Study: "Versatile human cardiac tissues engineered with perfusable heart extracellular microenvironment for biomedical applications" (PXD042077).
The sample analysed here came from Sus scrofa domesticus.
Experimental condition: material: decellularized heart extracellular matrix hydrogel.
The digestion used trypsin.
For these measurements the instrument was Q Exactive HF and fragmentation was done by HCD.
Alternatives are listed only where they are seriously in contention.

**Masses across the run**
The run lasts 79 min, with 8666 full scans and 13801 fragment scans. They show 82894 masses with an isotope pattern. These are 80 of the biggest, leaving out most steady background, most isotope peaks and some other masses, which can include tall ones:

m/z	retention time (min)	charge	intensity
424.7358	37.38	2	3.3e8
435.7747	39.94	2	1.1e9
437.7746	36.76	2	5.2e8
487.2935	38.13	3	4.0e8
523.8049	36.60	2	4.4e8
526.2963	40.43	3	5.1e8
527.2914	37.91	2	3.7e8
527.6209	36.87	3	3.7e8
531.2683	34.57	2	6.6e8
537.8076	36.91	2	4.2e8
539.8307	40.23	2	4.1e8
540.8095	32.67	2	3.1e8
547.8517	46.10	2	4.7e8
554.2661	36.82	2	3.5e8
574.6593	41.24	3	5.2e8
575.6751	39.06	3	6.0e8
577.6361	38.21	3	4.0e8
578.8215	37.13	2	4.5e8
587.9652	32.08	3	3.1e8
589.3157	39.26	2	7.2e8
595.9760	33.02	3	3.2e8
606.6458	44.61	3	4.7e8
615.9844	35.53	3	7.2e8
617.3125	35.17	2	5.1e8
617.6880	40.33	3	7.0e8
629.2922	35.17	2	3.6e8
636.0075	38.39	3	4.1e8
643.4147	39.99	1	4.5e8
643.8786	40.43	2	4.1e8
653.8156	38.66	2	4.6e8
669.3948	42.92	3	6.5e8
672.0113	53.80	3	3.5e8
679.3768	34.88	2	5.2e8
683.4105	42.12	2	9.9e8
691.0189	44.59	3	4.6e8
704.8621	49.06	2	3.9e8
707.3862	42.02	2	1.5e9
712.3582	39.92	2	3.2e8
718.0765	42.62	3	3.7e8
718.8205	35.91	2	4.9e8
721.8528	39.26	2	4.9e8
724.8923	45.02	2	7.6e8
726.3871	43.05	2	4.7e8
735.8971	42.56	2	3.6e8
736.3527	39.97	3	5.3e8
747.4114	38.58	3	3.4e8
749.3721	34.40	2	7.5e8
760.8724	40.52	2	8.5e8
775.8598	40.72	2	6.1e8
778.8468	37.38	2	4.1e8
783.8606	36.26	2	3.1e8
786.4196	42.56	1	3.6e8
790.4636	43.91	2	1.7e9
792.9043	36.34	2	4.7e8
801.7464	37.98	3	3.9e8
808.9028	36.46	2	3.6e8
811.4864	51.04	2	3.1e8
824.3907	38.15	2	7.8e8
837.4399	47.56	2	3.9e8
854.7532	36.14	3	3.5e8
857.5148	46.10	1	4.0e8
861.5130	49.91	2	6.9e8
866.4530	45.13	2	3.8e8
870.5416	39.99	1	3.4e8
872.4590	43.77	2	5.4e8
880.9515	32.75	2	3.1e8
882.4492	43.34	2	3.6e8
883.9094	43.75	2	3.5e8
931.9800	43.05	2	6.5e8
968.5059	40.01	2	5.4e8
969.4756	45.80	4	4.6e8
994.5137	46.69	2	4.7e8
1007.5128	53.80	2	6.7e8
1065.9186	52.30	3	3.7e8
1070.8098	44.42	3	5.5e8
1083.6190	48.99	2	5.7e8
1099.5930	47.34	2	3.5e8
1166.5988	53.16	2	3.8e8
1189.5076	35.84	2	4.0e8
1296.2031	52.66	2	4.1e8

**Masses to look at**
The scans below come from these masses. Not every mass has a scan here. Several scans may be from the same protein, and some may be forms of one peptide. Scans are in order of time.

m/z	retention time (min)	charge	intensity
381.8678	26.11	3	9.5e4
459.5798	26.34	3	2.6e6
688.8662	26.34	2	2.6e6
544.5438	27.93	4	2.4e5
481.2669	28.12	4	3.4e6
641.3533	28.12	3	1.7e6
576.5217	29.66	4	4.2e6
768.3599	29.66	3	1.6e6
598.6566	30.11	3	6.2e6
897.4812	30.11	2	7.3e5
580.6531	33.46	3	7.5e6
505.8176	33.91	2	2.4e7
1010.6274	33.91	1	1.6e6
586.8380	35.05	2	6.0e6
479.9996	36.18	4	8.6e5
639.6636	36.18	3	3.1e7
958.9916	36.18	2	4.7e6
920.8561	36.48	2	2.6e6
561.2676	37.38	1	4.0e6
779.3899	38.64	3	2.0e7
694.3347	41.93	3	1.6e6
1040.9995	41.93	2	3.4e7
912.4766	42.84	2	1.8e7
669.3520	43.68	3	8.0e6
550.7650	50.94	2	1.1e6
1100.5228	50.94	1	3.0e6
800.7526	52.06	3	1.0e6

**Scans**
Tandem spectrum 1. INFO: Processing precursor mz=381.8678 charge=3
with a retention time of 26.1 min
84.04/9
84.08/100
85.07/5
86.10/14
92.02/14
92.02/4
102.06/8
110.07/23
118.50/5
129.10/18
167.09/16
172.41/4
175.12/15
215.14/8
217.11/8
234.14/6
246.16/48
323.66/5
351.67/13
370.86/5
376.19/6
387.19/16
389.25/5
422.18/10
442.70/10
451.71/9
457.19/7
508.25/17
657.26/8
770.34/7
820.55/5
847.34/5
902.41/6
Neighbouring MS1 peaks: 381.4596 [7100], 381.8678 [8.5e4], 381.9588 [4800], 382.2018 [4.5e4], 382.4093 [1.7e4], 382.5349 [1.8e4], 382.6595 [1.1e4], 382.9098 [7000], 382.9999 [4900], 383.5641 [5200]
Best candidate: KIEAH(+57.02)FDAR
P(correct): 0.75
Other possibilities: none
Protein: Titin (A0A8D0P1X1), if the peptide is right
Marked peaks: 175.12 = y(1) | 246.16 = y(2) | 508.25 = y(4) | 351.67 = y(5) 2+ | 387.19 = y(6) 2+ | 902.41 = y(7) | 451.71 = y(7) 2+ | 442.70 = y(7)-H2O 2+ | 376.19 = precursor-NH3 3+ | 457.19 = internal H(+57.02)FD | 84.04 = imm(E-H2O) | 84.08 = imm(K-NH3) | 86.10 = imm(L/I) | 102.06 = imm(E) | 110.07 = imm(H)

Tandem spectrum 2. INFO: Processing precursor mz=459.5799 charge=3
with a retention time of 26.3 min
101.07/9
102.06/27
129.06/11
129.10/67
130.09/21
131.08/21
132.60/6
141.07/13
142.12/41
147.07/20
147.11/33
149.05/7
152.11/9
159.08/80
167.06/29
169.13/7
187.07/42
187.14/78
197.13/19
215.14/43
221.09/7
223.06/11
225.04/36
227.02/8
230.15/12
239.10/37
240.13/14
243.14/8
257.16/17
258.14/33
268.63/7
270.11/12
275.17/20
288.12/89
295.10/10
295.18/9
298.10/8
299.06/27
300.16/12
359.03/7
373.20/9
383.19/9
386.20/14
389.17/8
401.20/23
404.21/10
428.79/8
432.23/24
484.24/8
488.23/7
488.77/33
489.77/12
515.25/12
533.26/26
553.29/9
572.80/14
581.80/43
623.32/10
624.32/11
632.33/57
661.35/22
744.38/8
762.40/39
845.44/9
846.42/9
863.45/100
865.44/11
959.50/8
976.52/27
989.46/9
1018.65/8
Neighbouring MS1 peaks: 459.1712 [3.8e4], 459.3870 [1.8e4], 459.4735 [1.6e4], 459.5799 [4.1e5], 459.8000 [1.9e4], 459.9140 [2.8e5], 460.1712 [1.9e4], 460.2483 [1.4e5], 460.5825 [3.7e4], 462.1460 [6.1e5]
Best candidate: ITGEITTKEEQK
P(correct): 0.99
Other possibilities: none
Protein: Titin (A0A8D0P1X1)
Marked peaks: 147.11 = y(1) | 275.17 = y(2) | 404.21 = y(3) | 533.26 = y(4) | 661.35 = y(5) | 762.40 = y(6) | 863.45 = y(7) | 432.23 = y(7) 2+ | 976.52 = y(8) | 488.77 = y(8) 2+ | 553.29 = y(9) 2+ | 581.80 = y(10) 2+ | 632.33 = y(11) 2+ | 215.14 = b(2) | 401.20 = b(4) | 129.10 = y(1)-H2O | 130.09 = y(1)-NH3 | 257.16 = y(2)-H2O | 258.14 = y(2)-NH3 | 386.20 = y(3)-H2O | 515.25 = y(4)-H2O | 744.38 = y(6)-H2O | 845.44 = y(7)-H2O | 846.42 = y(7)-NH3 | 959.50 = y(8)-NH3 | 572.80 = y(10)-H2O 2+ | 623.32 = y(11)-H2O 2+ | 197.13 = b(2)-H2O | 383.19 = b(4)-H2O | 187.14 = a(2) | 131.08 = internal TG-CO | 141.07 = internal TG-H2O | 159.08 = internal TG | 187.07 = internal GE | 230.15 = internal TK | 243.14 = internal EI | 270.11 = internal TGE-H2O | 288.12 = internal TGE | 300.16 = internal GEI | 101.07 = imm(Q) | 102.06 = imm(E)

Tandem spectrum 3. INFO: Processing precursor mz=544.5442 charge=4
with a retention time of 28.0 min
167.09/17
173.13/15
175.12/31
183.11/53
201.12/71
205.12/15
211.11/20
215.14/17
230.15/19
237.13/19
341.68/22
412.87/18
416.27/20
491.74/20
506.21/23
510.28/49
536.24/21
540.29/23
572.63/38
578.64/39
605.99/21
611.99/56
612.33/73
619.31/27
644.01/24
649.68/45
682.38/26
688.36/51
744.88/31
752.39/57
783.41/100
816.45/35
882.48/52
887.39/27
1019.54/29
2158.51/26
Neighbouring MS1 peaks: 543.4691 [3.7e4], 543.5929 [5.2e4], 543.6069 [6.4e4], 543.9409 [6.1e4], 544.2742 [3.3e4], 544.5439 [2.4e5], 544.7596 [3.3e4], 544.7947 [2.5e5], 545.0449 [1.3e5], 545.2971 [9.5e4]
Best candidate: EVITTKQEQVHVTHEQIR
P(correct): 0.99
Other possibilities: none
Protein: Titin (A0A8D0P1X1)
Marked peaks: 175.12 = y(1) | 416.27 = y(3) | 682.38 = y(5) | 341.68 = y(5) 2+ | 783.41 = y(6) | 882.48 = y(7) | 1019.54 = y(8) | 510.28 = y(8) 2+ | 688.36 = y(11) 2+ | 752.39 = y(12) 2+ | 816.45 = y(13) 2+ | 611.99 = y(15) 3+ | 649.68 = y(16) 3+ | 211.11 = b(2)-H2O | 201.12 = a(2) | 540.29 = precursor-NH3 4+ | 215.14 = internal IT | 230.15 = internal TK | 237.13 = internal VH | 612.33 = y(15) 3+ isotope

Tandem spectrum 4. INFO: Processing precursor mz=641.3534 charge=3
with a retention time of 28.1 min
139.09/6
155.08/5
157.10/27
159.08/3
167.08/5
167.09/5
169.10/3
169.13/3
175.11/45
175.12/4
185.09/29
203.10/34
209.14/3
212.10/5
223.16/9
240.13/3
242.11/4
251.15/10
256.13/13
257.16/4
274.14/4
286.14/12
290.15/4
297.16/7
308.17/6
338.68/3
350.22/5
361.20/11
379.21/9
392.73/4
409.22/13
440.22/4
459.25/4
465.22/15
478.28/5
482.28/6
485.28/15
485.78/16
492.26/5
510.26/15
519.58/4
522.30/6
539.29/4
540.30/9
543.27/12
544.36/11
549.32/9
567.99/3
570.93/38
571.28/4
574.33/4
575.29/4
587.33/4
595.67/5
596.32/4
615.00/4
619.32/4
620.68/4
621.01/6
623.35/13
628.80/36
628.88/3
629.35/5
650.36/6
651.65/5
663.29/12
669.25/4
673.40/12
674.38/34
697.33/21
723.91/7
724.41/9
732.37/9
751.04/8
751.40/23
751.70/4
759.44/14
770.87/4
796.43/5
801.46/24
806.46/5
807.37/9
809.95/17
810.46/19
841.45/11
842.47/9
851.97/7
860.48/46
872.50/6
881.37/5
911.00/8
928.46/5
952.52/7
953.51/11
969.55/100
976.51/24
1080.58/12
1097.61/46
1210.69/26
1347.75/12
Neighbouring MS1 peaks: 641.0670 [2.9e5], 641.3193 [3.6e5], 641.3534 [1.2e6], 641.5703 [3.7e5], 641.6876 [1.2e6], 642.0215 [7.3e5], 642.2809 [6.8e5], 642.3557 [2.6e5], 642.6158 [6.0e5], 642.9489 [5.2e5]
Best candidate: TTTTAVHIQPAQEQIRK
P(correct): 0.99
Other possibilities: none
Protein: Titin (A0A8D0P1X1)
Marked peaks: 544.36 = y(4) | 673.40 = y(5) | 801.46 = y(6) | 872.50 = y(7) | 969.55 = y(8) | 485.28 = y(8) 2+ | 1097.61 = y(9) | 1210.69 = y(10) | 1347.75 = y(11) | 674.38 = y(11) 2+ | 723.91 = y(12) 2+ | 759.44 = y(13) 2+ | 809.95 = y(14) 2+ | 860.48 = y(15) 2+ | 911.00 = y(16) 2+ | 203.10 = b(2) | 953.51 = b(9) | 952.52 = y(8)-NH3 | 1080.58 = y(9)-NH3 | 540.30 = y(9)-H2O 2+ | 851.97 = y(15)-NH3 2+ | 185.09 = b(2)-H2O | 286.14 = b(3)-H2O | 175.11 = a(2) | 169.10 = internal PA | 223.16 = internal HI-CO | 251.15 = internal HI | 256.13 = internal TTA-H2O | 274.14 = internal TTA | 297.16 = internal QPA | 308.17 = internal AVH | 350.22 = internal VHI | 379.21 = internal HIQ | 409.22 = internal TAVH | 478.28 = internal VHIQ | 485.78 = y(8) 2+ isotope | 724.41 = y(12) 2+ isotope

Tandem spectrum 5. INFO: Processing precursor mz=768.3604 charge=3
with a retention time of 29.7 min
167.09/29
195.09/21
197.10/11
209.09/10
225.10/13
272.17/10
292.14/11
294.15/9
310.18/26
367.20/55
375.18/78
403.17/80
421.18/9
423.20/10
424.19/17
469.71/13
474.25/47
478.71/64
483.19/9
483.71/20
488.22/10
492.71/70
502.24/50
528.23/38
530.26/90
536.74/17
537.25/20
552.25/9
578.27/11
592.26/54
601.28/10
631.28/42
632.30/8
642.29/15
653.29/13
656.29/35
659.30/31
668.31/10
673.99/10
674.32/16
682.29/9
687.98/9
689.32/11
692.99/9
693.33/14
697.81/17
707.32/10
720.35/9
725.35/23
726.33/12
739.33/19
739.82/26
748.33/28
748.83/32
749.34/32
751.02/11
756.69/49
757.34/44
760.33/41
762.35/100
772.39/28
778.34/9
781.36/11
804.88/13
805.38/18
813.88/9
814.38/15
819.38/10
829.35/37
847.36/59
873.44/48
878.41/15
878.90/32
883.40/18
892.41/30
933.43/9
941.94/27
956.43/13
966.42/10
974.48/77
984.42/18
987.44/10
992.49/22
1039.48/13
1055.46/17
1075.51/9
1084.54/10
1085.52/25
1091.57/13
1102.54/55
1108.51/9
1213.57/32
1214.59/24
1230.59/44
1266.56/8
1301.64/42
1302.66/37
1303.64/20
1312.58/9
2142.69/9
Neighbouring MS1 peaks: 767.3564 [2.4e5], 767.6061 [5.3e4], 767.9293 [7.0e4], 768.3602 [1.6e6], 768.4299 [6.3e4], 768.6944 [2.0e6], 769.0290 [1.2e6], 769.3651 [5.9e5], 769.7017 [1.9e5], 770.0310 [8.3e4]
Best candidate: EPGHVEESHAQQTTLEYGYK
P(correct): 0.99
Other possibilities: none
Protein: Titin (A0A8D0P1X1)
Marked peaks: 310.18 = y(2) | 367.20 = y(3) | 530.26 = y(4) | 659.30 = y(5) | 772.39 = y(6) | 873.44 = y(7) | 974.48 = y(8) | 1102.54 = y(9) | 1230.59 = y(10) | 1301.64 = y(11) | 892.41 = y(15) 2+ | 941.94 = y(16) 2+ | 673.99 = y(17) 3+ | 692.99 = y(18) 3+ | 725.35 = y(19) 3+ | 421.18 = b(4) | 778.34 = b(7) | 1084.54 = y(9)-H2O | 1085.52 = y(9)-NH3 | 1213.57 = y(10)-NH3 | 819.38 = y(14)-NH3 2+ | 883.40 = y(15)-H2O 2+ | 933.43 = y(16)-NH3 2+ | 209.09 = b(2)-H2O | 403.17 = b(4)-H2O | 502.24 = b(5)-H2O | 631.28 = b(6)-H2O | 760.33 = b(7)-H2O | 847.36 = b(8)-H2O | 424.19 = b(8)-H2O 2+ | 984.42 = b(9)-H2O | 492.71 = b(9)-H2O 2+ | 1055.46 = b(10)-H2O | 528.23 = b(10)-H2O 2+ | 592.26 = b(11)-H2O 2+ | 656.29 = b(12)-H2O 2+ | 757.34 = b(14)-H2O 2+ | 813.88 = b(15)-H2O 2+ | 814.38 = b(15)-NH3 2+ | 878.41 = b(16)-H2O 2+ | 878.90 = b(16)-NH3 2+ | 762.35 = precursor-H2O 3+ | 167.09 = internal GH-CO | 195.09 = internal GH | 197.10 = internal SH-CO | 225.10 = internal SH | 292.14 = internal PGH | 294.15 = internal GHV | 423.20 = internal GHVE | 483.19 = internal EESH | 674.32 = y(17) 3+ isotope | 693.33 = y(18) 3+ isotope

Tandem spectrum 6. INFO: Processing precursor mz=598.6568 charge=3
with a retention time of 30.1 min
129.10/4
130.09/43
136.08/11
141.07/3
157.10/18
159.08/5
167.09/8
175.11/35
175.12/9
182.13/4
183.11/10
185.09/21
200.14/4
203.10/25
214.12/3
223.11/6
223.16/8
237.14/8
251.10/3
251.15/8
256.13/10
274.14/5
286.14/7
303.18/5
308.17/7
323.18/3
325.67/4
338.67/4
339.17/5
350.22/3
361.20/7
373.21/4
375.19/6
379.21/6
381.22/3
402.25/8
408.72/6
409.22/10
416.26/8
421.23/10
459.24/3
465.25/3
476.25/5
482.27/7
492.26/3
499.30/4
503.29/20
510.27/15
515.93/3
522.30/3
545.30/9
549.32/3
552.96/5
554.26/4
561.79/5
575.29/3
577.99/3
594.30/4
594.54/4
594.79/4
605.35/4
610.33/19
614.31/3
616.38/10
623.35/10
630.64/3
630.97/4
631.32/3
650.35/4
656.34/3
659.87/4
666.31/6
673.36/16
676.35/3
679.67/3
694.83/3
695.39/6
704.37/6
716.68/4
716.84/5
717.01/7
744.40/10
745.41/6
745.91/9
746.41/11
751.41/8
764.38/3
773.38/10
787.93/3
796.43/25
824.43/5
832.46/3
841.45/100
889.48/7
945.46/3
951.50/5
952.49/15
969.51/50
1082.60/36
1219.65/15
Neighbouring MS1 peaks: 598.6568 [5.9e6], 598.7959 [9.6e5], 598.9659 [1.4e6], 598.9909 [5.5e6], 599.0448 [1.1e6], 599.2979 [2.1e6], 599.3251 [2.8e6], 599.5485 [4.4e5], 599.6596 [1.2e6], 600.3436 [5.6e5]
Compared with scan 4, the neutral mass is about 128.09 Da lighter. Shared peaks include that scan's b(2). Moved by the same mass: scan 4's y(4) to 416.26 (y(3) here), y(5) to 545.30 (y(4) here), y(6) to 673.36 (y(5) here), y(7) to 744.40 (y(6) here), y(8) to 841.45 (y(7) here).
Best candidate: TTTTAVHIQPAQEQIR
P(correct): 0.99
Other possibilities: none
Protein: Titin (A0A8D0P1X1)
Marked peaks: 175.12 = y(1) | 416.26 = y(3) | 545.30 = y(4) | 673.36 = y(5) | 744.40 = y(6) | 841.45 = y(7) | 421.23 = y(7) 2+ | 969.51 = y(8) | 1082.60 = y(9) | 1219.65 = y(10) | 610.33 = y(10) 2+ | 659.87 = y(11) 2+ | 695.39 = y(12) 2+ | 745.91 = y(13) 2+ | 796.43 = y(14) 2+ | 203.10 = b(2) | 656.34 = y(5)-NH3 | 824.43 = y(7)-NH3 | 951.50 = y(8)-H2O | 952.49 = y(8)-NH3 | 476.25 = y(8)-H2O 2+ | 185.09 = b(2)-H2O | 286.14 = b(3)-H2O | 175.11 = a(2) | 223.16 = internal HI-CO | 237.14 = internal VH | 251.15 = internal HI | 256.13 = internal TTA-H2O | 274.14 = internal TTA | 308.17 = internal AVH | 350.22 = internal VHI | 373.21 = internal TTAV | 375.19 = internal TTTA | 379.21 = internal HIQ | 409.22 = internal TAVH | 554.26 = internal PAQEQ | 746.41 = y(13) 2+ isotope

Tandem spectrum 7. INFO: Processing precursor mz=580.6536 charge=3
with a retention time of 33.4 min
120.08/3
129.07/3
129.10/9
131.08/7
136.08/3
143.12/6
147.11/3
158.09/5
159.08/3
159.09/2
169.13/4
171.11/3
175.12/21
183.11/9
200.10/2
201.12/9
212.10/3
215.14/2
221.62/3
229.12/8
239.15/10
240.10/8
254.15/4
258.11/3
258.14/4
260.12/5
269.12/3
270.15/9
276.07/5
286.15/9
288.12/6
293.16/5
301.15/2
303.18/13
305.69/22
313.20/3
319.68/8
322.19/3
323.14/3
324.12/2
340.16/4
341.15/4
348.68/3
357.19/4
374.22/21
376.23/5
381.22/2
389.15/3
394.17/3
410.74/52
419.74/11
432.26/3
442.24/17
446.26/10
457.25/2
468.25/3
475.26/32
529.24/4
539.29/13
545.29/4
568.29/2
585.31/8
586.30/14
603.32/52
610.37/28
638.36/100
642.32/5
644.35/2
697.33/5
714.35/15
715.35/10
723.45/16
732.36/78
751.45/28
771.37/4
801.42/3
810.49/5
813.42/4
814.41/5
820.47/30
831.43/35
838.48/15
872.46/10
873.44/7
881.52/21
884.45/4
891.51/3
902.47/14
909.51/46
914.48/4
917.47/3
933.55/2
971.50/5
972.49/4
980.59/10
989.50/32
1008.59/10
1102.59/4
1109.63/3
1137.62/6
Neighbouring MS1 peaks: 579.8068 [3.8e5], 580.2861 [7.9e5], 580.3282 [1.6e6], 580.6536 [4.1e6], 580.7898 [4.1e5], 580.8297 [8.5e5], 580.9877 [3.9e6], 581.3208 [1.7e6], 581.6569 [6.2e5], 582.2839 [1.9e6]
Best candidate: (+57.02)-VREPVISAVEQTAQR
P(correct): 0.75
Other possibilities: none
Protein: Titin (A0A8D0P1X1), if the peptide is right
Marked peaks: 175.12 = y(1) | 303.18 = y(2) | 374.22 = y(3) | 475.26 = y(4) | 603.32 = y(5) | 732.36 = y(6) | 831.43 = y(7) | 902.47 = y(8) | 989.50 = y(9) | 1102.59 = y(10) | 313.20 = b(2) | 442.24 = b(3) | 221.62 = b(3) 2+ | 539.29 = b(4) | 270.15 = b(4) 2+ | 638.36 = b(5) | 319.68 = b(5) 2+ | 751.45 = b(6) | 376.23 = b(6) 2+ | 838.48 = b(7) | 419.74 = b(7) 2+ | 909.51 = b(8) | 1008.59 = b(9) | 1137.62 = b(10) | 158.09 = y(1)-NH3 | 286.15 = y(2)-NH3 | 357.19 = y(3)-NH3 | 457.25 = y(4)-H2O | 585.31 = y(5)-H2O | 586.30 = y(5)-NH3 | 293.16 = y(5)-H2O 2+ | 714.35 = y(6)-H2O | 813.42 = y(7)-H2O | 814.41 = y(7)-NH3 | 971.50 = y(9)-H2O | 820.47 = b(7)-H2O | 410.74 = b(7)-H2O 2+ | 891.51 = b(8)-H2O | 446.26 = b(8)-H2O 2+ | 129.10 = a(1) | 610.37 = a(5) | 723.45 = a(6) | 810.49 = a(7) | 881.52 = a(8) | 980.59 = a(9) | 1109.63 = a(10) | 131.08 = internal SA-CO | 143.12 = internal AV-CO | 159.08 = internal SA | 171.11 = internal AV | 183.11 = internal IS-H2O | 200.10 = internal AQ | 201.12 = internal IS | 229.12 = internal VE | 240.10 = internal EQ-H2O | 258.11 = internal EQ | 258.14 = internal SAV | 301.15 = internal QTA

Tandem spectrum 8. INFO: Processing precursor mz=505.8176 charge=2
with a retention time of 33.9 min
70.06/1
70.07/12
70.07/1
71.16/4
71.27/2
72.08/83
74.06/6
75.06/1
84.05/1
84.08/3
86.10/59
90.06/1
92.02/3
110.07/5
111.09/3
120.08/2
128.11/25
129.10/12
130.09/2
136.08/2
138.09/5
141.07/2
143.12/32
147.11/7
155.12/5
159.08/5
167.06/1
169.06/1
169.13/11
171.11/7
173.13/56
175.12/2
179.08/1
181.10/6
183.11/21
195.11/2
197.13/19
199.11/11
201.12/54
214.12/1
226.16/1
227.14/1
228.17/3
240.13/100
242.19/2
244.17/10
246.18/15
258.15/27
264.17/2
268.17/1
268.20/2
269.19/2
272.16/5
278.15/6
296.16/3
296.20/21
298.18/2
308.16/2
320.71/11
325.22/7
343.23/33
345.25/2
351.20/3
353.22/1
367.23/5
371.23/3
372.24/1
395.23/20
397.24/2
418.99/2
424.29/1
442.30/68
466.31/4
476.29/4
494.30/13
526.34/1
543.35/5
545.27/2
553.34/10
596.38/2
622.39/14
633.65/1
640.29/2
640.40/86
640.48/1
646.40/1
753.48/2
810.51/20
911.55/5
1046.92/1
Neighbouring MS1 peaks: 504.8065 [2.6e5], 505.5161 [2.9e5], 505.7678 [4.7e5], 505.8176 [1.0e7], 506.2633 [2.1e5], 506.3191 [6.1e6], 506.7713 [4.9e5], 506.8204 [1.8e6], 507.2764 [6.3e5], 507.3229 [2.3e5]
Best candidate: VTGIPTPVVK
P(correct): 0.99
Other possibilities: none
Protein: Titin (A0A8D0P1X1)
Marked peaks: 147.11 = y(1) | 246.18 = y(2) | 345.25 = y(3) | 442.30 = y(4) | 543.35 = y(5) | 640.40 = y(6) | 320.71 = y(6) 2+ | 753.48 = y(7) | 810.51 = y(8) | 911.55 = y(9) | 201.12 = b(2) | 258.15 = b(3) | 371.23 = b(4) | 129.10 = y(1)-H2O | 130.09 = y(1)-NH3 | 228.17 = y(2)-H2O | 424.29 = y(4)-H2O | 622.39 = y(6)-H2O | 397.24 = y(8)-NH3 2+ | 183.11 = b(2)-H2O | 240.13 = b(3)-H2O | 353.22 = b(4)-H2O | 173.13 = a(2) | 343.23 = a(4) | 141.07 = internal TG-H2O | 143.12 = internal GI-CO | 159.08 = internal TG | 169.13 = internal PV-CO | 171.11 = internal GI | 181.10 = internal PT-H2O | 197.13 = internal PV | 199.11 = internal PT | 268.17 = internal GIP | 272.16 = internal TGI | 278.15 = internal PTP-H2O | 296.16 = internal PTP | 296.20 = internal PVV | 298.18 = internal TPV | 395.23 = internal PTPV | 494.30 = internal PTPVV | 70.07 = imm(P) | 72.08 = imm(V) | 74.06 = imm(T) | 84.08 = imm(K-NH3) | 86.10 = imm(L/I)

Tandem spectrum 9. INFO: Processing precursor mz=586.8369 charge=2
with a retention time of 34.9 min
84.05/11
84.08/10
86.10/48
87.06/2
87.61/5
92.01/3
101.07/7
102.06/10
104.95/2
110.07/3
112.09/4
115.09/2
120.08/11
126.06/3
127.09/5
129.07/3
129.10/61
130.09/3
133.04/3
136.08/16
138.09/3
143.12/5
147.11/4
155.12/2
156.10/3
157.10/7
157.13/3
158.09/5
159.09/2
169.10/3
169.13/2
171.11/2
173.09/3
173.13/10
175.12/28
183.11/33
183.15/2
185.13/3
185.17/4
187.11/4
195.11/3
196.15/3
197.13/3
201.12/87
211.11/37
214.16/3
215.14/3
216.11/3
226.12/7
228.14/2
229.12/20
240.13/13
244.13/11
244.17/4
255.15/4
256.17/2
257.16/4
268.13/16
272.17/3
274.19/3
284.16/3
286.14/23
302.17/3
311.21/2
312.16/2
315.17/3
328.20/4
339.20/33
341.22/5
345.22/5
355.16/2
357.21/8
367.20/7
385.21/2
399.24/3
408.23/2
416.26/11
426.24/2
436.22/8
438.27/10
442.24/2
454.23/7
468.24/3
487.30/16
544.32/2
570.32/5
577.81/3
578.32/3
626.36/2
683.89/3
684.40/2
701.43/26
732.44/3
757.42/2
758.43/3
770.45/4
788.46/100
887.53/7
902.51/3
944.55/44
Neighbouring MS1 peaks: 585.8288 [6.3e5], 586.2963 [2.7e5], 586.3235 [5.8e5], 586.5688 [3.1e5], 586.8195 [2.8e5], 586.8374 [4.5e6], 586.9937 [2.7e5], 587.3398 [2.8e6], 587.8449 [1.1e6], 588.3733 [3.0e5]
Best candidate: EVGVSITAAAVR
P(correct): 0.99
Other possibilities: none
Protein: Titin (A0A8D0P1X1)
Marked peaks: 175.12 = y(1) | 274.19 = y(2) | 345.22 = y(3) | 416.26 = y(4) | 487.30 = y(5) | 701.43 = y(7) | 788.46 = y(8) | 887.53 = y(9) | 944.55 = y(10) | 229.12 = b(2) | 286.14 = b(3) | 385.21 = b(4) | 158.09 = y(1)-NH3 | 257.16 = y(2)-NH3 | 328.20 = y(3)-NH3 | 399.24 = y(4)-NH3 | 684.40 = y(7)-NH3 | 770.45 = y(8)-H2O | 211.11 = b(2)-H2O | 268.13 = b(3)-H2O | 367.20 = b(4)-H2O | 454.23 = b(5)-H2O | 102.06 = a(1) | 201.12 = a(2) | 357.21 = a(4) | 578.32 = precursor-NH3 2+ | 129.10 = internal VG-CO | 143.12 = internal AV-CO | 157.10 = internal VG | 169.10 = internal VS-H2O | 171.11 = internal AV | 173.09 = internal TA | 187.11 = internal VS | 197.13 = internal IT-H2O | 215.14 = internal IT | 226.12 = internal GVS-H2O | 244.13 = internal GVS | 256.17 = internal VGV | 284.16 = internal SIT-H2O | 302.17 = internal SIT | 315.17 = internal TAAA | 84.05 = imm(E-H2O) | 86.10 = imm(L/I) | 112.09 = imm(R-NH3)

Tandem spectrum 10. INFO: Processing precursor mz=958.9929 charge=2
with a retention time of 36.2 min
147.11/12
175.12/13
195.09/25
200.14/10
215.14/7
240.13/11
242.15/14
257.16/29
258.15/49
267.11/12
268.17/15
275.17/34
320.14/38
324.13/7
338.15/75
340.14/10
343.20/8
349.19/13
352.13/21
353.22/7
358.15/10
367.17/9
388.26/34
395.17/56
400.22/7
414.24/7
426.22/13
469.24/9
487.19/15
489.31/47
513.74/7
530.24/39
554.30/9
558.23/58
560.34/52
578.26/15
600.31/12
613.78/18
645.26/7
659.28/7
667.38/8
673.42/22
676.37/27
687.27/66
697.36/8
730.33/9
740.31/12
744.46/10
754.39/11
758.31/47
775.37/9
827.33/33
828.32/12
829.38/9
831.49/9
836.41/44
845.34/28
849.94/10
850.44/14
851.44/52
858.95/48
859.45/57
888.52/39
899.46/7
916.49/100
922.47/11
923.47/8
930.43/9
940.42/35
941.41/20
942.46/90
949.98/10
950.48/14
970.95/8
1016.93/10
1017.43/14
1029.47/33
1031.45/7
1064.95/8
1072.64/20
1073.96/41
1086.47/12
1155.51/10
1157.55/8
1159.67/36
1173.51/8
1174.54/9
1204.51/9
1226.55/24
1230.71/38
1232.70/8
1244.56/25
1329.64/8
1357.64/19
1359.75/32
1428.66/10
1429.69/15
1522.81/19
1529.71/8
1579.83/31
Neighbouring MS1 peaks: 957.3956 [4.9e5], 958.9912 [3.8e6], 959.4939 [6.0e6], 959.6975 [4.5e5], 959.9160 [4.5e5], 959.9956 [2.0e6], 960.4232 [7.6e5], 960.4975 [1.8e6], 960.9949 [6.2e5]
Best candidate: AEHGYEASIAGSAIATLQK
P(correct): 0.99
Other possibilities: none
Protein: Titin (A0A8D0P1X1)
Marked peaks: 147.11 = y(1) | 275.17 = y(2) | 388.26 = y(3) | 489.31 = y(4) | 560.34 = y(5) | 673.42 = y(6) | 744.46 = y(7) | 831.49 = y(8) | 888.52 = y(9) | 1072.64 = y(11) | 1159.67 = y(12) | 1230.71 = y(13) | 1359.75 = y(14) | 1522.81 = y(15) | 1579.83 = y(16) | 858.95 = y(17) 2+ | 923.47 = y(18) 2+ | 338.15 = b(3) | 395.17 = b(4) | 558.23 = b(5) | 687.27 = b(6) | 758.31 = b(7) | 845.34 = b(8) | 1029.47 = b(10) | 1086.47 = b(11) | 1173.51 = b(12) | 1244.56 = b(13) | 1357.64 = b(14) | 1428.66 = b(15) | 1529.71 = b(16) | 257.16 = y(2)-H2O | 258.15 = y(2)-NH3 | 849.94 = y(17)-H2O 2+ | 850.44 = y(17)-NH3 2+ | 320.14 = b(3)-H2O | 740.31 = b(7)-H2O | 827.33 = b(8)-H2O | 940.42 = b(9)-H2O | 1155.51 = b(12)-H2O | 578.26 = b(12)-H2O 2+ | 1226.55 = b(13)-H2O | 613.78 = b(13)-H2O 2+ | 367.17 = a(4) | 530.24 = a(5) | 659.28 = a(6) | 1329.64 = a(14) | 949.98 = precursor-H2O 2+ | 950.48 = precursor-NH3 2+ | 195.09 = internal HG | 215.14 = internal TL | 242.15 = internal LQ | 267.11 = internal EH | 324.13 = internal EHG | 343.20 = internal TLQ | 358.15 = internal HGY | 414.24 = internal ATLQ | 487.19 = internal EHGY | 859.45 = y(17) 2+ isotope

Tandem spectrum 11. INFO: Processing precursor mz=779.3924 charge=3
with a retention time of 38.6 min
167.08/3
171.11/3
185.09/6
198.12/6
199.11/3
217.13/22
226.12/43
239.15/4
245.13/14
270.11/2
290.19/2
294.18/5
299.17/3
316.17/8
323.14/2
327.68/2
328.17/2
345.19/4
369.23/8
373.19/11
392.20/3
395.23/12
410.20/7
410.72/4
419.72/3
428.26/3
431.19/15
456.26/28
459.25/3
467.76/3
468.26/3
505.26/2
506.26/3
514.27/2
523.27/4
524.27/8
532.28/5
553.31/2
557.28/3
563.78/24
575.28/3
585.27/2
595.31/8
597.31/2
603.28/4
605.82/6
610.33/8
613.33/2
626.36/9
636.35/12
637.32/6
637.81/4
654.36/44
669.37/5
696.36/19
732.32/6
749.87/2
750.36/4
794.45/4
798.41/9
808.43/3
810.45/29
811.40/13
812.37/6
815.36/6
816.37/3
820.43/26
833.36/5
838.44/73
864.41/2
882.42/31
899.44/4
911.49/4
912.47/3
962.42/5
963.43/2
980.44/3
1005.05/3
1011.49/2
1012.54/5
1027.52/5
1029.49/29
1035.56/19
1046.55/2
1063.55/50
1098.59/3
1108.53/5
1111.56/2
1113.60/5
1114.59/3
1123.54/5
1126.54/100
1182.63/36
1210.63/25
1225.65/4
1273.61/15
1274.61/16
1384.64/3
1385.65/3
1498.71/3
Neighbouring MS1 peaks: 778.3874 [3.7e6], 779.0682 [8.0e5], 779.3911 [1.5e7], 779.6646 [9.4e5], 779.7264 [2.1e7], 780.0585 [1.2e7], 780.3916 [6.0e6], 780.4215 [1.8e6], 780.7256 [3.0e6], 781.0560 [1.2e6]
Best candidate: VRAEPTPSPQFPFADTAETFK
P(correct): 0.99
Other possibilities: none
Protein: Titin (A0A8D0P1X1)
Marked peaks: 294.18 = y(2) | 395.23 = y(3) | 524.27 = y(4) | 595.31 = y(5) | 696.36 = y(6) | 882.42 = y(8) | 1029.49 = y(9) | 1126.54 = y(10) | 563.78 = y(10) 2+ | 1273.61 = y(11) | 749.87 = y(13) 2+ | 456.26 = b(4) | 553.31 = b(5) | 654.36 = b(6) | 327.68 = b(6) 2+ | 838.44 = b(8) | 419.72 = b(8) 2+ | 468.26 = b(9) 2+ | 1063.55 = b(10) | 532.28 = b(10) 2+ | 1210.63 = b(11) | 605.82 = b(11) 2+ | 506.26 = y(4)-H2O | 864.41 = y(8)-H2O | 1011.49 = y(9)-H2O | 1108.53 = y(10)-H2O | 1384.64 = y(12)-NH3 | 239.15 = b(2)-NH3 | 636.35 = b(6)-H2O | 820.43 = b(8)-H2O | 410.72 = b(8)-H2O 2+ | 459.25 = b(9)-H2O 2+ | 523.27 = b(10)-H2O 2+ | 428.26 = a(4) | 626.36 = a(6) | 810.45 = a(8) | 1035.56 = a(10) | 1182.63 = a(11) | 167.08 = internal PS-H2O | 171.11 = internal PT-CO | 185.09 = internal PS | 198.12 = internal PQ-CO | 199.11 = internal PT | 217.13 = internal FP-CO | 226.12 = internal PQ | 245.13 = internal FP | 316.17 = internal PFA | 373.19 = internal PQF | 392.20 = internal FPF | 410.20 = internal PSPQ | 431.19 = internal PFAD | 557.28 = internal PSPQF | 603.28 = internal PFADTA | 1274.61 = y(11) isotope | 1385.65 = y(12)-NH3 isotope

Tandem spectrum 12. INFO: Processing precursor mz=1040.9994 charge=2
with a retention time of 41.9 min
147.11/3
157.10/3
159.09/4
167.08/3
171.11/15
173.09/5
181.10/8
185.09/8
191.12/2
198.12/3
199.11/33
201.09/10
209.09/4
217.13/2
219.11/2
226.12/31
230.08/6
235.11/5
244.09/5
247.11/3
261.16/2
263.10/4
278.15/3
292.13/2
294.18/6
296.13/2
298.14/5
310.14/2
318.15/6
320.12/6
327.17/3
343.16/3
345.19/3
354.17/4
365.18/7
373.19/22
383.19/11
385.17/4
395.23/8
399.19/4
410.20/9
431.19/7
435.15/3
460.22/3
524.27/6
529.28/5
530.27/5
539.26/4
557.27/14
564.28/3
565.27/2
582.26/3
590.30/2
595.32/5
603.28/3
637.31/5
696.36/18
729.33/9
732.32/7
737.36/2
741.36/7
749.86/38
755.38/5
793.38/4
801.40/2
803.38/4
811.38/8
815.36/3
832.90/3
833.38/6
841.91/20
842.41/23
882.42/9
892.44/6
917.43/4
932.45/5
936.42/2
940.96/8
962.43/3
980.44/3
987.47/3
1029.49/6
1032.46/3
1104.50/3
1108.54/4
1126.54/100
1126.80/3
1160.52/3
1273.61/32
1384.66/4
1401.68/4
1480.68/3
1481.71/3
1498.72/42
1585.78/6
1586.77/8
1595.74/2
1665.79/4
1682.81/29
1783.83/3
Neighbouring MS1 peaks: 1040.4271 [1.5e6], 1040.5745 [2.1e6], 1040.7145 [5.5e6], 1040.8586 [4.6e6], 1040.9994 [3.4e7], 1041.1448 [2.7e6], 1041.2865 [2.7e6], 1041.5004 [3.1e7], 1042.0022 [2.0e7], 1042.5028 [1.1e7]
Compared with scan 11, this peptide measures about 255.17 Da lighter. The peaks in common include scan 11's y(4), y(5), y(6), y(8), y(9), y(10), y(11) and y(13) 2+. Shifted by that mass: that scan's b(4) to 201.09 (b(2) here), b(5) to 298.14 (b(3) here), b(6) to 399.19 (b(4) here).
Best candidate: AEPTPSPQFPFADTAETFK
P(correct): 0.99
Other possibilities: none
Protein: Titin (A0A8D0P1X1)
Marked peaks: 147.11 = y(1) | 294.18 = y(2) | 395.23 = y(3) | 524.27 = y(4) | 595.32 = y(5) | 696.36 = y(6) | 811.38 = y(7) | 882.42 = y(8) | 1029.49 = y(9) | 1126.54 = y(10) | 1273.61 = y(11) | 637.31 = y(11) 2+ | 1401.68 = y(12) | 1498.72 = y(13) | 749.86 = y(13) 2+ | 1585.78 = y(14) | 793.38 = y(14) 2+ | 1682.81 = y(15) | 841.91 = y(15) 2+ | 1783.83 = y(16) | 892.44 = y(16) 2+ | 940.96 = y(17) 2+ | 201.09 = b(2) | 298.14 = b(3) | 399.19 = b(4) | 1108.54 = y(10)-H2O | 1384.66 = y(12)-NH3 | 1481.71 = y(13)-NH3 | 741.36 = y(13)-NH3 2+ | 1665.79 = y(15)-NH3 | 832.90 = y(15)-H2O 2+ | 932.45 = y(17)-NH3 2+ | 565.27 = b(6)-H2O | 173.09 = a(2) | 157.10 = internal PS-CO | 167.08 = internal PS-H2O | 171.11 = internal PT-CO | 181.10 = internal PT-H2O | 185.09 = internal PS | 191.12 = internal FA-CO | 198.12 = internal PQ-CO | 199.11 = internal PT | 219.11 = internal FA | 226.12 = internal PQ | 373.19 = internal PQF | 383.19 = internal PTPS | 410.20 = internal PSPQ | 431.19 = internal PFAD | 460.22 = internal SPQF | 557.27 = internal PSPQF | 603.28 = internal PFADTA | 842.41 = y(15) 2+ isotope | 1586.77 = y(14) isotope

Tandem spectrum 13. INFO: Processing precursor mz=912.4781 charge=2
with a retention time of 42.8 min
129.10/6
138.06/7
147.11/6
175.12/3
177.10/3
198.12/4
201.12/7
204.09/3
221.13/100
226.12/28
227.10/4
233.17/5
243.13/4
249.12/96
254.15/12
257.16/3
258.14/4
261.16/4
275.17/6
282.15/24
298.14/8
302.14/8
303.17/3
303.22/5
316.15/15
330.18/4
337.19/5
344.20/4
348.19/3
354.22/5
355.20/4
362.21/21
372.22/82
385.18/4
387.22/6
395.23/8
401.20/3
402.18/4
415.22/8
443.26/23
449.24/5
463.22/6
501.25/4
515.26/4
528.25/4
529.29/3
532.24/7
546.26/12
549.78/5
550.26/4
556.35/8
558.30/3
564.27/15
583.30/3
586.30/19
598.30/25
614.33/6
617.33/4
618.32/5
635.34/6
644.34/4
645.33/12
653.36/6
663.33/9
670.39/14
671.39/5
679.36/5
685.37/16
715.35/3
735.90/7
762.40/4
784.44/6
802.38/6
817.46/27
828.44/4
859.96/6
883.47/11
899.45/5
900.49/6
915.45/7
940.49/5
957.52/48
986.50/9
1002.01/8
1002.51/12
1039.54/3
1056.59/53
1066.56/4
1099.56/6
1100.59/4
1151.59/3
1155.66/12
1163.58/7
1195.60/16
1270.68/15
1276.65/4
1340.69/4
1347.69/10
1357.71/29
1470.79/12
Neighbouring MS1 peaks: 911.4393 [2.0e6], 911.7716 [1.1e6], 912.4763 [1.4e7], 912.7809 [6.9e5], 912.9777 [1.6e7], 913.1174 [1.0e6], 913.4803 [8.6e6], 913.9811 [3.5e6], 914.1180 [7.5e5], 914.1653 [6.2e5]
Best candidate: unknown

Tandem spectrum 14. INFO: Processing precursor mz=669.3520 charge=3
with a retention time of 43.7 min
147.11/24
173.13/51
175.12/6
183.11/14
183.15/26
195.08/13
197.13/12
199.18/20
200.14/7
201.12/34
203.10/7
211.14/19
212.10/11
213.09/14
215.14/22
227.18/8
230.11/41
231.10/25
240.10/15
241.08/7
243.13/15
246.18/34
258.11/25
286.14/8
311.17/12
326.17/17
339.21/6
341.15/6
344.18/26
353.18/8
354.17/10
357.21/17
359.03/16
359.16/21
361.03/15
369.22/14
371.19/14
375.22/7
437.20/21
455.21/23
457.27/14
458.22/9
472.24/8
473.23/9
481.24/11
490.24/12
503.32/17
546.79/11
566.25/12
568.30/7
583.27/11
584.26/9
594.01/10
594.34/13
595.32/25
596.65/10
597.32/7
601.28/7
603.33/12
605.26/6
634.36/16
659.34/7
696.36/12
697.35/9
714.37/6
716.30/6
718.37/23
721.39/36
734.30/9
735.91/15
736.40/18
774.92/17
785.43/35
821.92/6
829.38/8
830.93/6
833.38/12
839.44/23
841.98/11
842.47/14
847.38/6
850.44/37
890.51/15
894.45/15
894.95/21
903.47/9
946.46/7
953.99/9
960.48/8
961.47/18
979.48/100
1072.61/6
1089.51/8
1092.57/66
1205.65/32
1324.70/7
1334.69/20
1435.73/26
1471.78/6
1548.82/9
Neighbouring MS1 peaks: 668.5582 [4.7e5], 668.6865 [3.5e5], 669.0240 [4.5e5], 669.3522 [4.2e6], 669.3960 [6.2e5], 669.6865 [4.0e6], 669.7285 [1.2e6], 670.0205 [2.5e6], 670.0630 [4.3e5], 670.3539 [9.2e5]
Best candidate: VTQELTELIEESMKEVK
P(correct): 0.99
Other possibilities: none
Protein: Apolipoprotein E (APOE, P18650)
Marked peaks: 147.11 = y(1) | 246.18 = y(2) | 375.22 = y(3) | 503.32 = y(4) | 634.36 = y(5) | 721.39 = y(6) | 850.44 = y(7) | 979.48 = y(8) | 490.24 = y(8) 2+ | 1092.57 = y(9) | 546.79 = y(9) 2+ | 1205.65 = y(10) | 603.33 = y(10) 2+ | 1334.69 = y(11) | 1435.73 = y(12) | 718.37 = y(12) 2+ | 1548.82 = y(13) | 774.92 = y(13) 2+ | 839.44 = y(14) 2+ | 903.47 = y(15) 2+ | 953.99 = y(16) 2+ | 201.12 = b(2) | 458.22 = b(4) | 357.21 = y(3)-H2O | 961.47 = y(8)-H2O | 481.24 = y(8)-H2O 2+ | 659.34 = y(11)-NH3 2+ | 830.93 = y(14)-NH3 2+ | 894.95 = y(15)-NH3 2+ | 183.11 = b(2)-H2O | 311.17 = b(3)-H2O | 173.13 = a(2) | 197.13 = internal LT-H2O | 199.18 = internal LI-CO | 203.10 = internal TE-CO | 212.10 = internal TQ-H2O | 213.09 = internal TE-H2O | 215.14 = internal LT | 227.18 = internal LI | 230.11 = internal TQ | 231.10 = internal TE | 240.10 = internal QE-H2O | 243.13 = internal EL | 258.11 = internal QE | 326.17 = internal ELT-H2O | 341.15 = internal TQE-H2O | 344.18 = internal ELT | 353.18 = internal QEL-H2O | 359.16 = internal TQE | 371.19 = internal QEL | 472.24 = internal TQEL

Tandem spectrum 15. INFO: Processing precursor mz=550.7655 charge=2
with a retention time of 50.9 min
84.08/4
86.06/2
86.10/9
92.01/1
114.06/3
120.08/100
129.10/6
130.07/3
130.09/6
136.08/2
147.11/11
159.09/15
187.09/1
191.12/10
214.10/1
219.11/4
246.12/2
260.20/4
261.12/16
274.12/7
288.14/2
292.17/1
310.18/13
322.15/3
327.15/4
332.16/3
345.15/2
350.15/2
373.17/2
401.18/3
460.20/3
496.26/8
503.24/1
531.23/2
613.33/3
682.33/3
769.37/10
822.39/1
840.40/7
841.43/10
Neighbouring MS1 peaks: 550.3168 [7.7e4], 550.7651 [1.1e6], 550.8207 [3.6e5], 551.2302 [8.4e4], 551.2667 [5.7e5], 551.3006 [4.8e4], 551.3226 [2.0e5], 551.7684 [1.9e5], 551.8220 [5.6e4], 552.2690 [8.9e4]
Best candidate: (+42.01)-AFASWWYK
P(correct): 0.99
Other possibilities: none
Protein: Calpastatin (CAST, A0A8D0QYY1)
Marked peaks: 147.11 = y(1) | 310.18 = y(2) | 496.26 = y(3) | 682.33 = y(4) | 769.37 = y(5) | 840.40 = y(6) | 114.06 = b(1) | 261.12 = b(2) | 332.16 = b(3) | 129.10 = y(1)-H2O | 130.09 = y(1)-NH3 | 292.17 = y(2)-H2O | 822.39 = y(6)-H2O | 401.18 = b(4)-H2O | 86.06 = a(1) | 191.12 = internal FA-CO | 219.11 = internal FA | 246.12 = internal SW-CO | 274.12 = internal SW | 322.15 = internal WY-CO | 327.15 = internal ASW-H2O | 345.15 = internal ASW | 350.15 = internal WY | 373.17 = internal WW | 460.20 = internal SWW | 531.23 = internal ASWW | 84.08 = imm(K-NH3) | 120.08 = imm(F) | 136.08 = imm(Y) | 159.09 = imm(W)

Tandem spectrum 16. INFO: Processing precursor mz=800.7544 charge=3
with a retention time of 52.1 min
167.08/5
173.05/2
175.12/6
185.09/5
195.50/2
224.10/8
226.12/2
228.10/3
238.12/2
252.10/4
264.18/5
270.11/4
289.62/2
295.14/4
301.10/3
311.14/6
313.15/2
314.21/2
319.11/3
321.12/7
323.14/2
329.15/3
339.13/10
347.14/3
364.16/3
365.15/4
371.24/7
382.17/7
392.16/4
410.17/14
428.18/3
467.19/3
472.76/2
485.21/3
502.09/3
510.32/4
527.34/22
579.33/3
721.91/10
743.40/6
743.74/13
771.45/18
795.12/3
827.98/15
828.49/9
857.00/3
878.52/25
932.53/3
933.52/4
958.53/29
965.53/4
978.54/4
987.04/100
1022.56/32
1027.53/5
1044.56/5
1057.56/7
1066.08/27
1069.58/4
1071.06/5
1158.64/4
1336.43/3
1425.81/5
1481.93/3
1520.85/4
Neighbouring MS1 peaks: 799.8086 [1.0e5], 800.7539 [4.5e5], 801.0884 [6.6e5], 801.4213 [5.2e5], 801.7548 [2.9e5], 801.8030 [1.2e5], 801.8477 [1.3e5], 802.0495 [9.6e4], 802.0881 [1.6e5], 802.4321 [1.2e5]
Best candidate: DGPSAGC(+57.02)TIVTALLSLAMDRPVR
P(correct): 0.99
Other possibilities: none
Protein: Lon protease homolog, mitochondrial (LONP1, A0A8D1J7Z7)
Marked peaks: 175.12 = y(1) | 371.24 = y(3) | 527.34 = y(4) | 264.18 = y(4) 2+ | 1044.56 = y(9) | 579.33 = y(10) 2+ | 721.91 = y(13) 2+ | 771.45 = y(14) 2+ | 827.98 = y(15) 2+ | 878.52 = y(16) 2+ | 958.53 = y(17) 2+ | 987.04 = y(18) 2+ | 1022.56 = y(19) 2+ | 1066.08 = y(20) 2+ | 743.40 = y(21) 3+ | 173.05 = b(2) | 270.11 = b(3) | 428.18 = b(5) | 510.32 = y(4)-NH3 | 1027.53 = y(9)-NH3 | 1425.81 = y(13)-NH3 | 1057.56 = y(20)-NH3 2+ | 252.10 = b(3)-H2O | 339.13 = b(4)-H2O | 410.17 = b(5)-H2O | 467.19 = b(6)-H2O | 167.08 = internal PS-H2O | 185.09 = internal PS | 301.10 = internal GC(+57.02)T-H2O | 314.21 = internal TIV | 319.11 = internal GC(+57.02)T | 743.74 = y(21) 3+ isotope

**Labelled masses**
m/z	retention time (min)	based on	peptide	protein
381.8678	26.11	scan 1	KIEAH(+57.02)FDAR (uncertain)	Titin (A0A8D0P1X1), if the peptide is right
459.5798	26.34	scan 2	ITGEITTKEEQK	Titin (A0A8D0P1X1)
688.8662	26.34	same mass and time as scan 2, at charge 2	ITGEITTKEEQK	Titin (A0A8D0P1X1)
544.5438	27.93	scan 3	EVITTKQEQVHVTHEQIR	Titin (A0A8D0P1X1)
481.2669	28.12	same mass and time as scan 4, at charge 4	TTTTAVHIQPAQEQIRK	Titin (A0A8D0P1X1)
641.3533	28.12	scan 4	TTTTAVHIQPAQEQIRK	Titin (A0A8D0P1X1)
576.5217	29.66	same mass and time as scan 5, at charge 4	EPGHVEESHAQQTTLEYGYK	Titin (A0A8D0P1X1)
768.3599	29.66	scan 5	EPGHVEESHAQQTTLEYGYK	Titin (A0A8D0P1X1)
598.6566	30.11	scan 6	TTTTAVHIQPAQEQIR	Titin (A0A8D0P1X1)
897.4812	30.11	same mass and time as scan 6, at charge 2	TTTTAVHIQPAQEQIR	Titin (A0A8D0P1X1)
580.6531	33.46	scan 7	(+57.02)-VREPVISAVEQTAQR (uncertain)	Titin (A0A8D0P1X1), if the peptide is right
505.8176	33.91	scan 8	VTGIPTPVVK	Titin (A0A8D0P1X1)
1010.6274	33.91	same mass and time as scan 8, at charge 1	VTGIPTPVVK	Titin (A0A8D0P1X1)
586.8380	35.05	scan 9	EVGVSITAAAVR	Titin (A0A8D0P1X1)
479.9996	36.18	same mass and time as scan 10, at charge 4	AEHGYEASIAGSAIATLQK	Titin (A0A8D0P1X1)
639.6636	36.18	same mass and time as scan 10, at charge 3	AEHGYEASIAGSAIATLQK	Titin (A0A8D0P1X1)
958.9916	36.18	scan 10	AEHGYEASIAGSAIATLQK	Titin (A0A8D0P1X1)
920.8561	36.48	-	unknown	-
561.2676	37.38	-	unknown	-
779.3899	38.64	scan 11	VRAEPTPSPQFPFADTAETFK	Titin (A0A8D0P1X1)
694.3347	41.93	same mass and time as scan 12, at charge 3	AEPTPSPQFPFADTAETFK	Titin (A0A8D0P1X1)
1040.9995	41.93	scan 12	AEPTPSPQFPFADTAETFK	Titin (A0A8D0P1X1)
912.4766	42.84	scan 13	unknown	-
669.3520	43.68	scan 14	VTQELTELIEESMKEVK	APOE
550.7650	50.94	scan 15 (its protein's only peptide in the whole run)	(+42.01)-AFASWWYK	CAST (rests on one peptide)
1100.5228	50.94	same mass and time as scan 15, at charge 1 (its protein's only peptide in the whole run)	(+42.01)-AFASWWYK	CAST (rests on one peptide)
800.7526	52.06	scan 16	DGPSAGC(+57.02)TIVTALLSLAMDRPVR	LONP1

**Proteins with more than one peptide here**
- Scans 2, 3, 4, 5, 6, 8, 9, 10, 11 and 12: 10 peptides of Titin (A0A8D0P1X1). These scans cover residues 127-136, 452-468, 496-513, 538-549, 674-693, 781-799, 826-846 and 856-867 of its 27034 residues. Scans 1 and 7 may belong here too.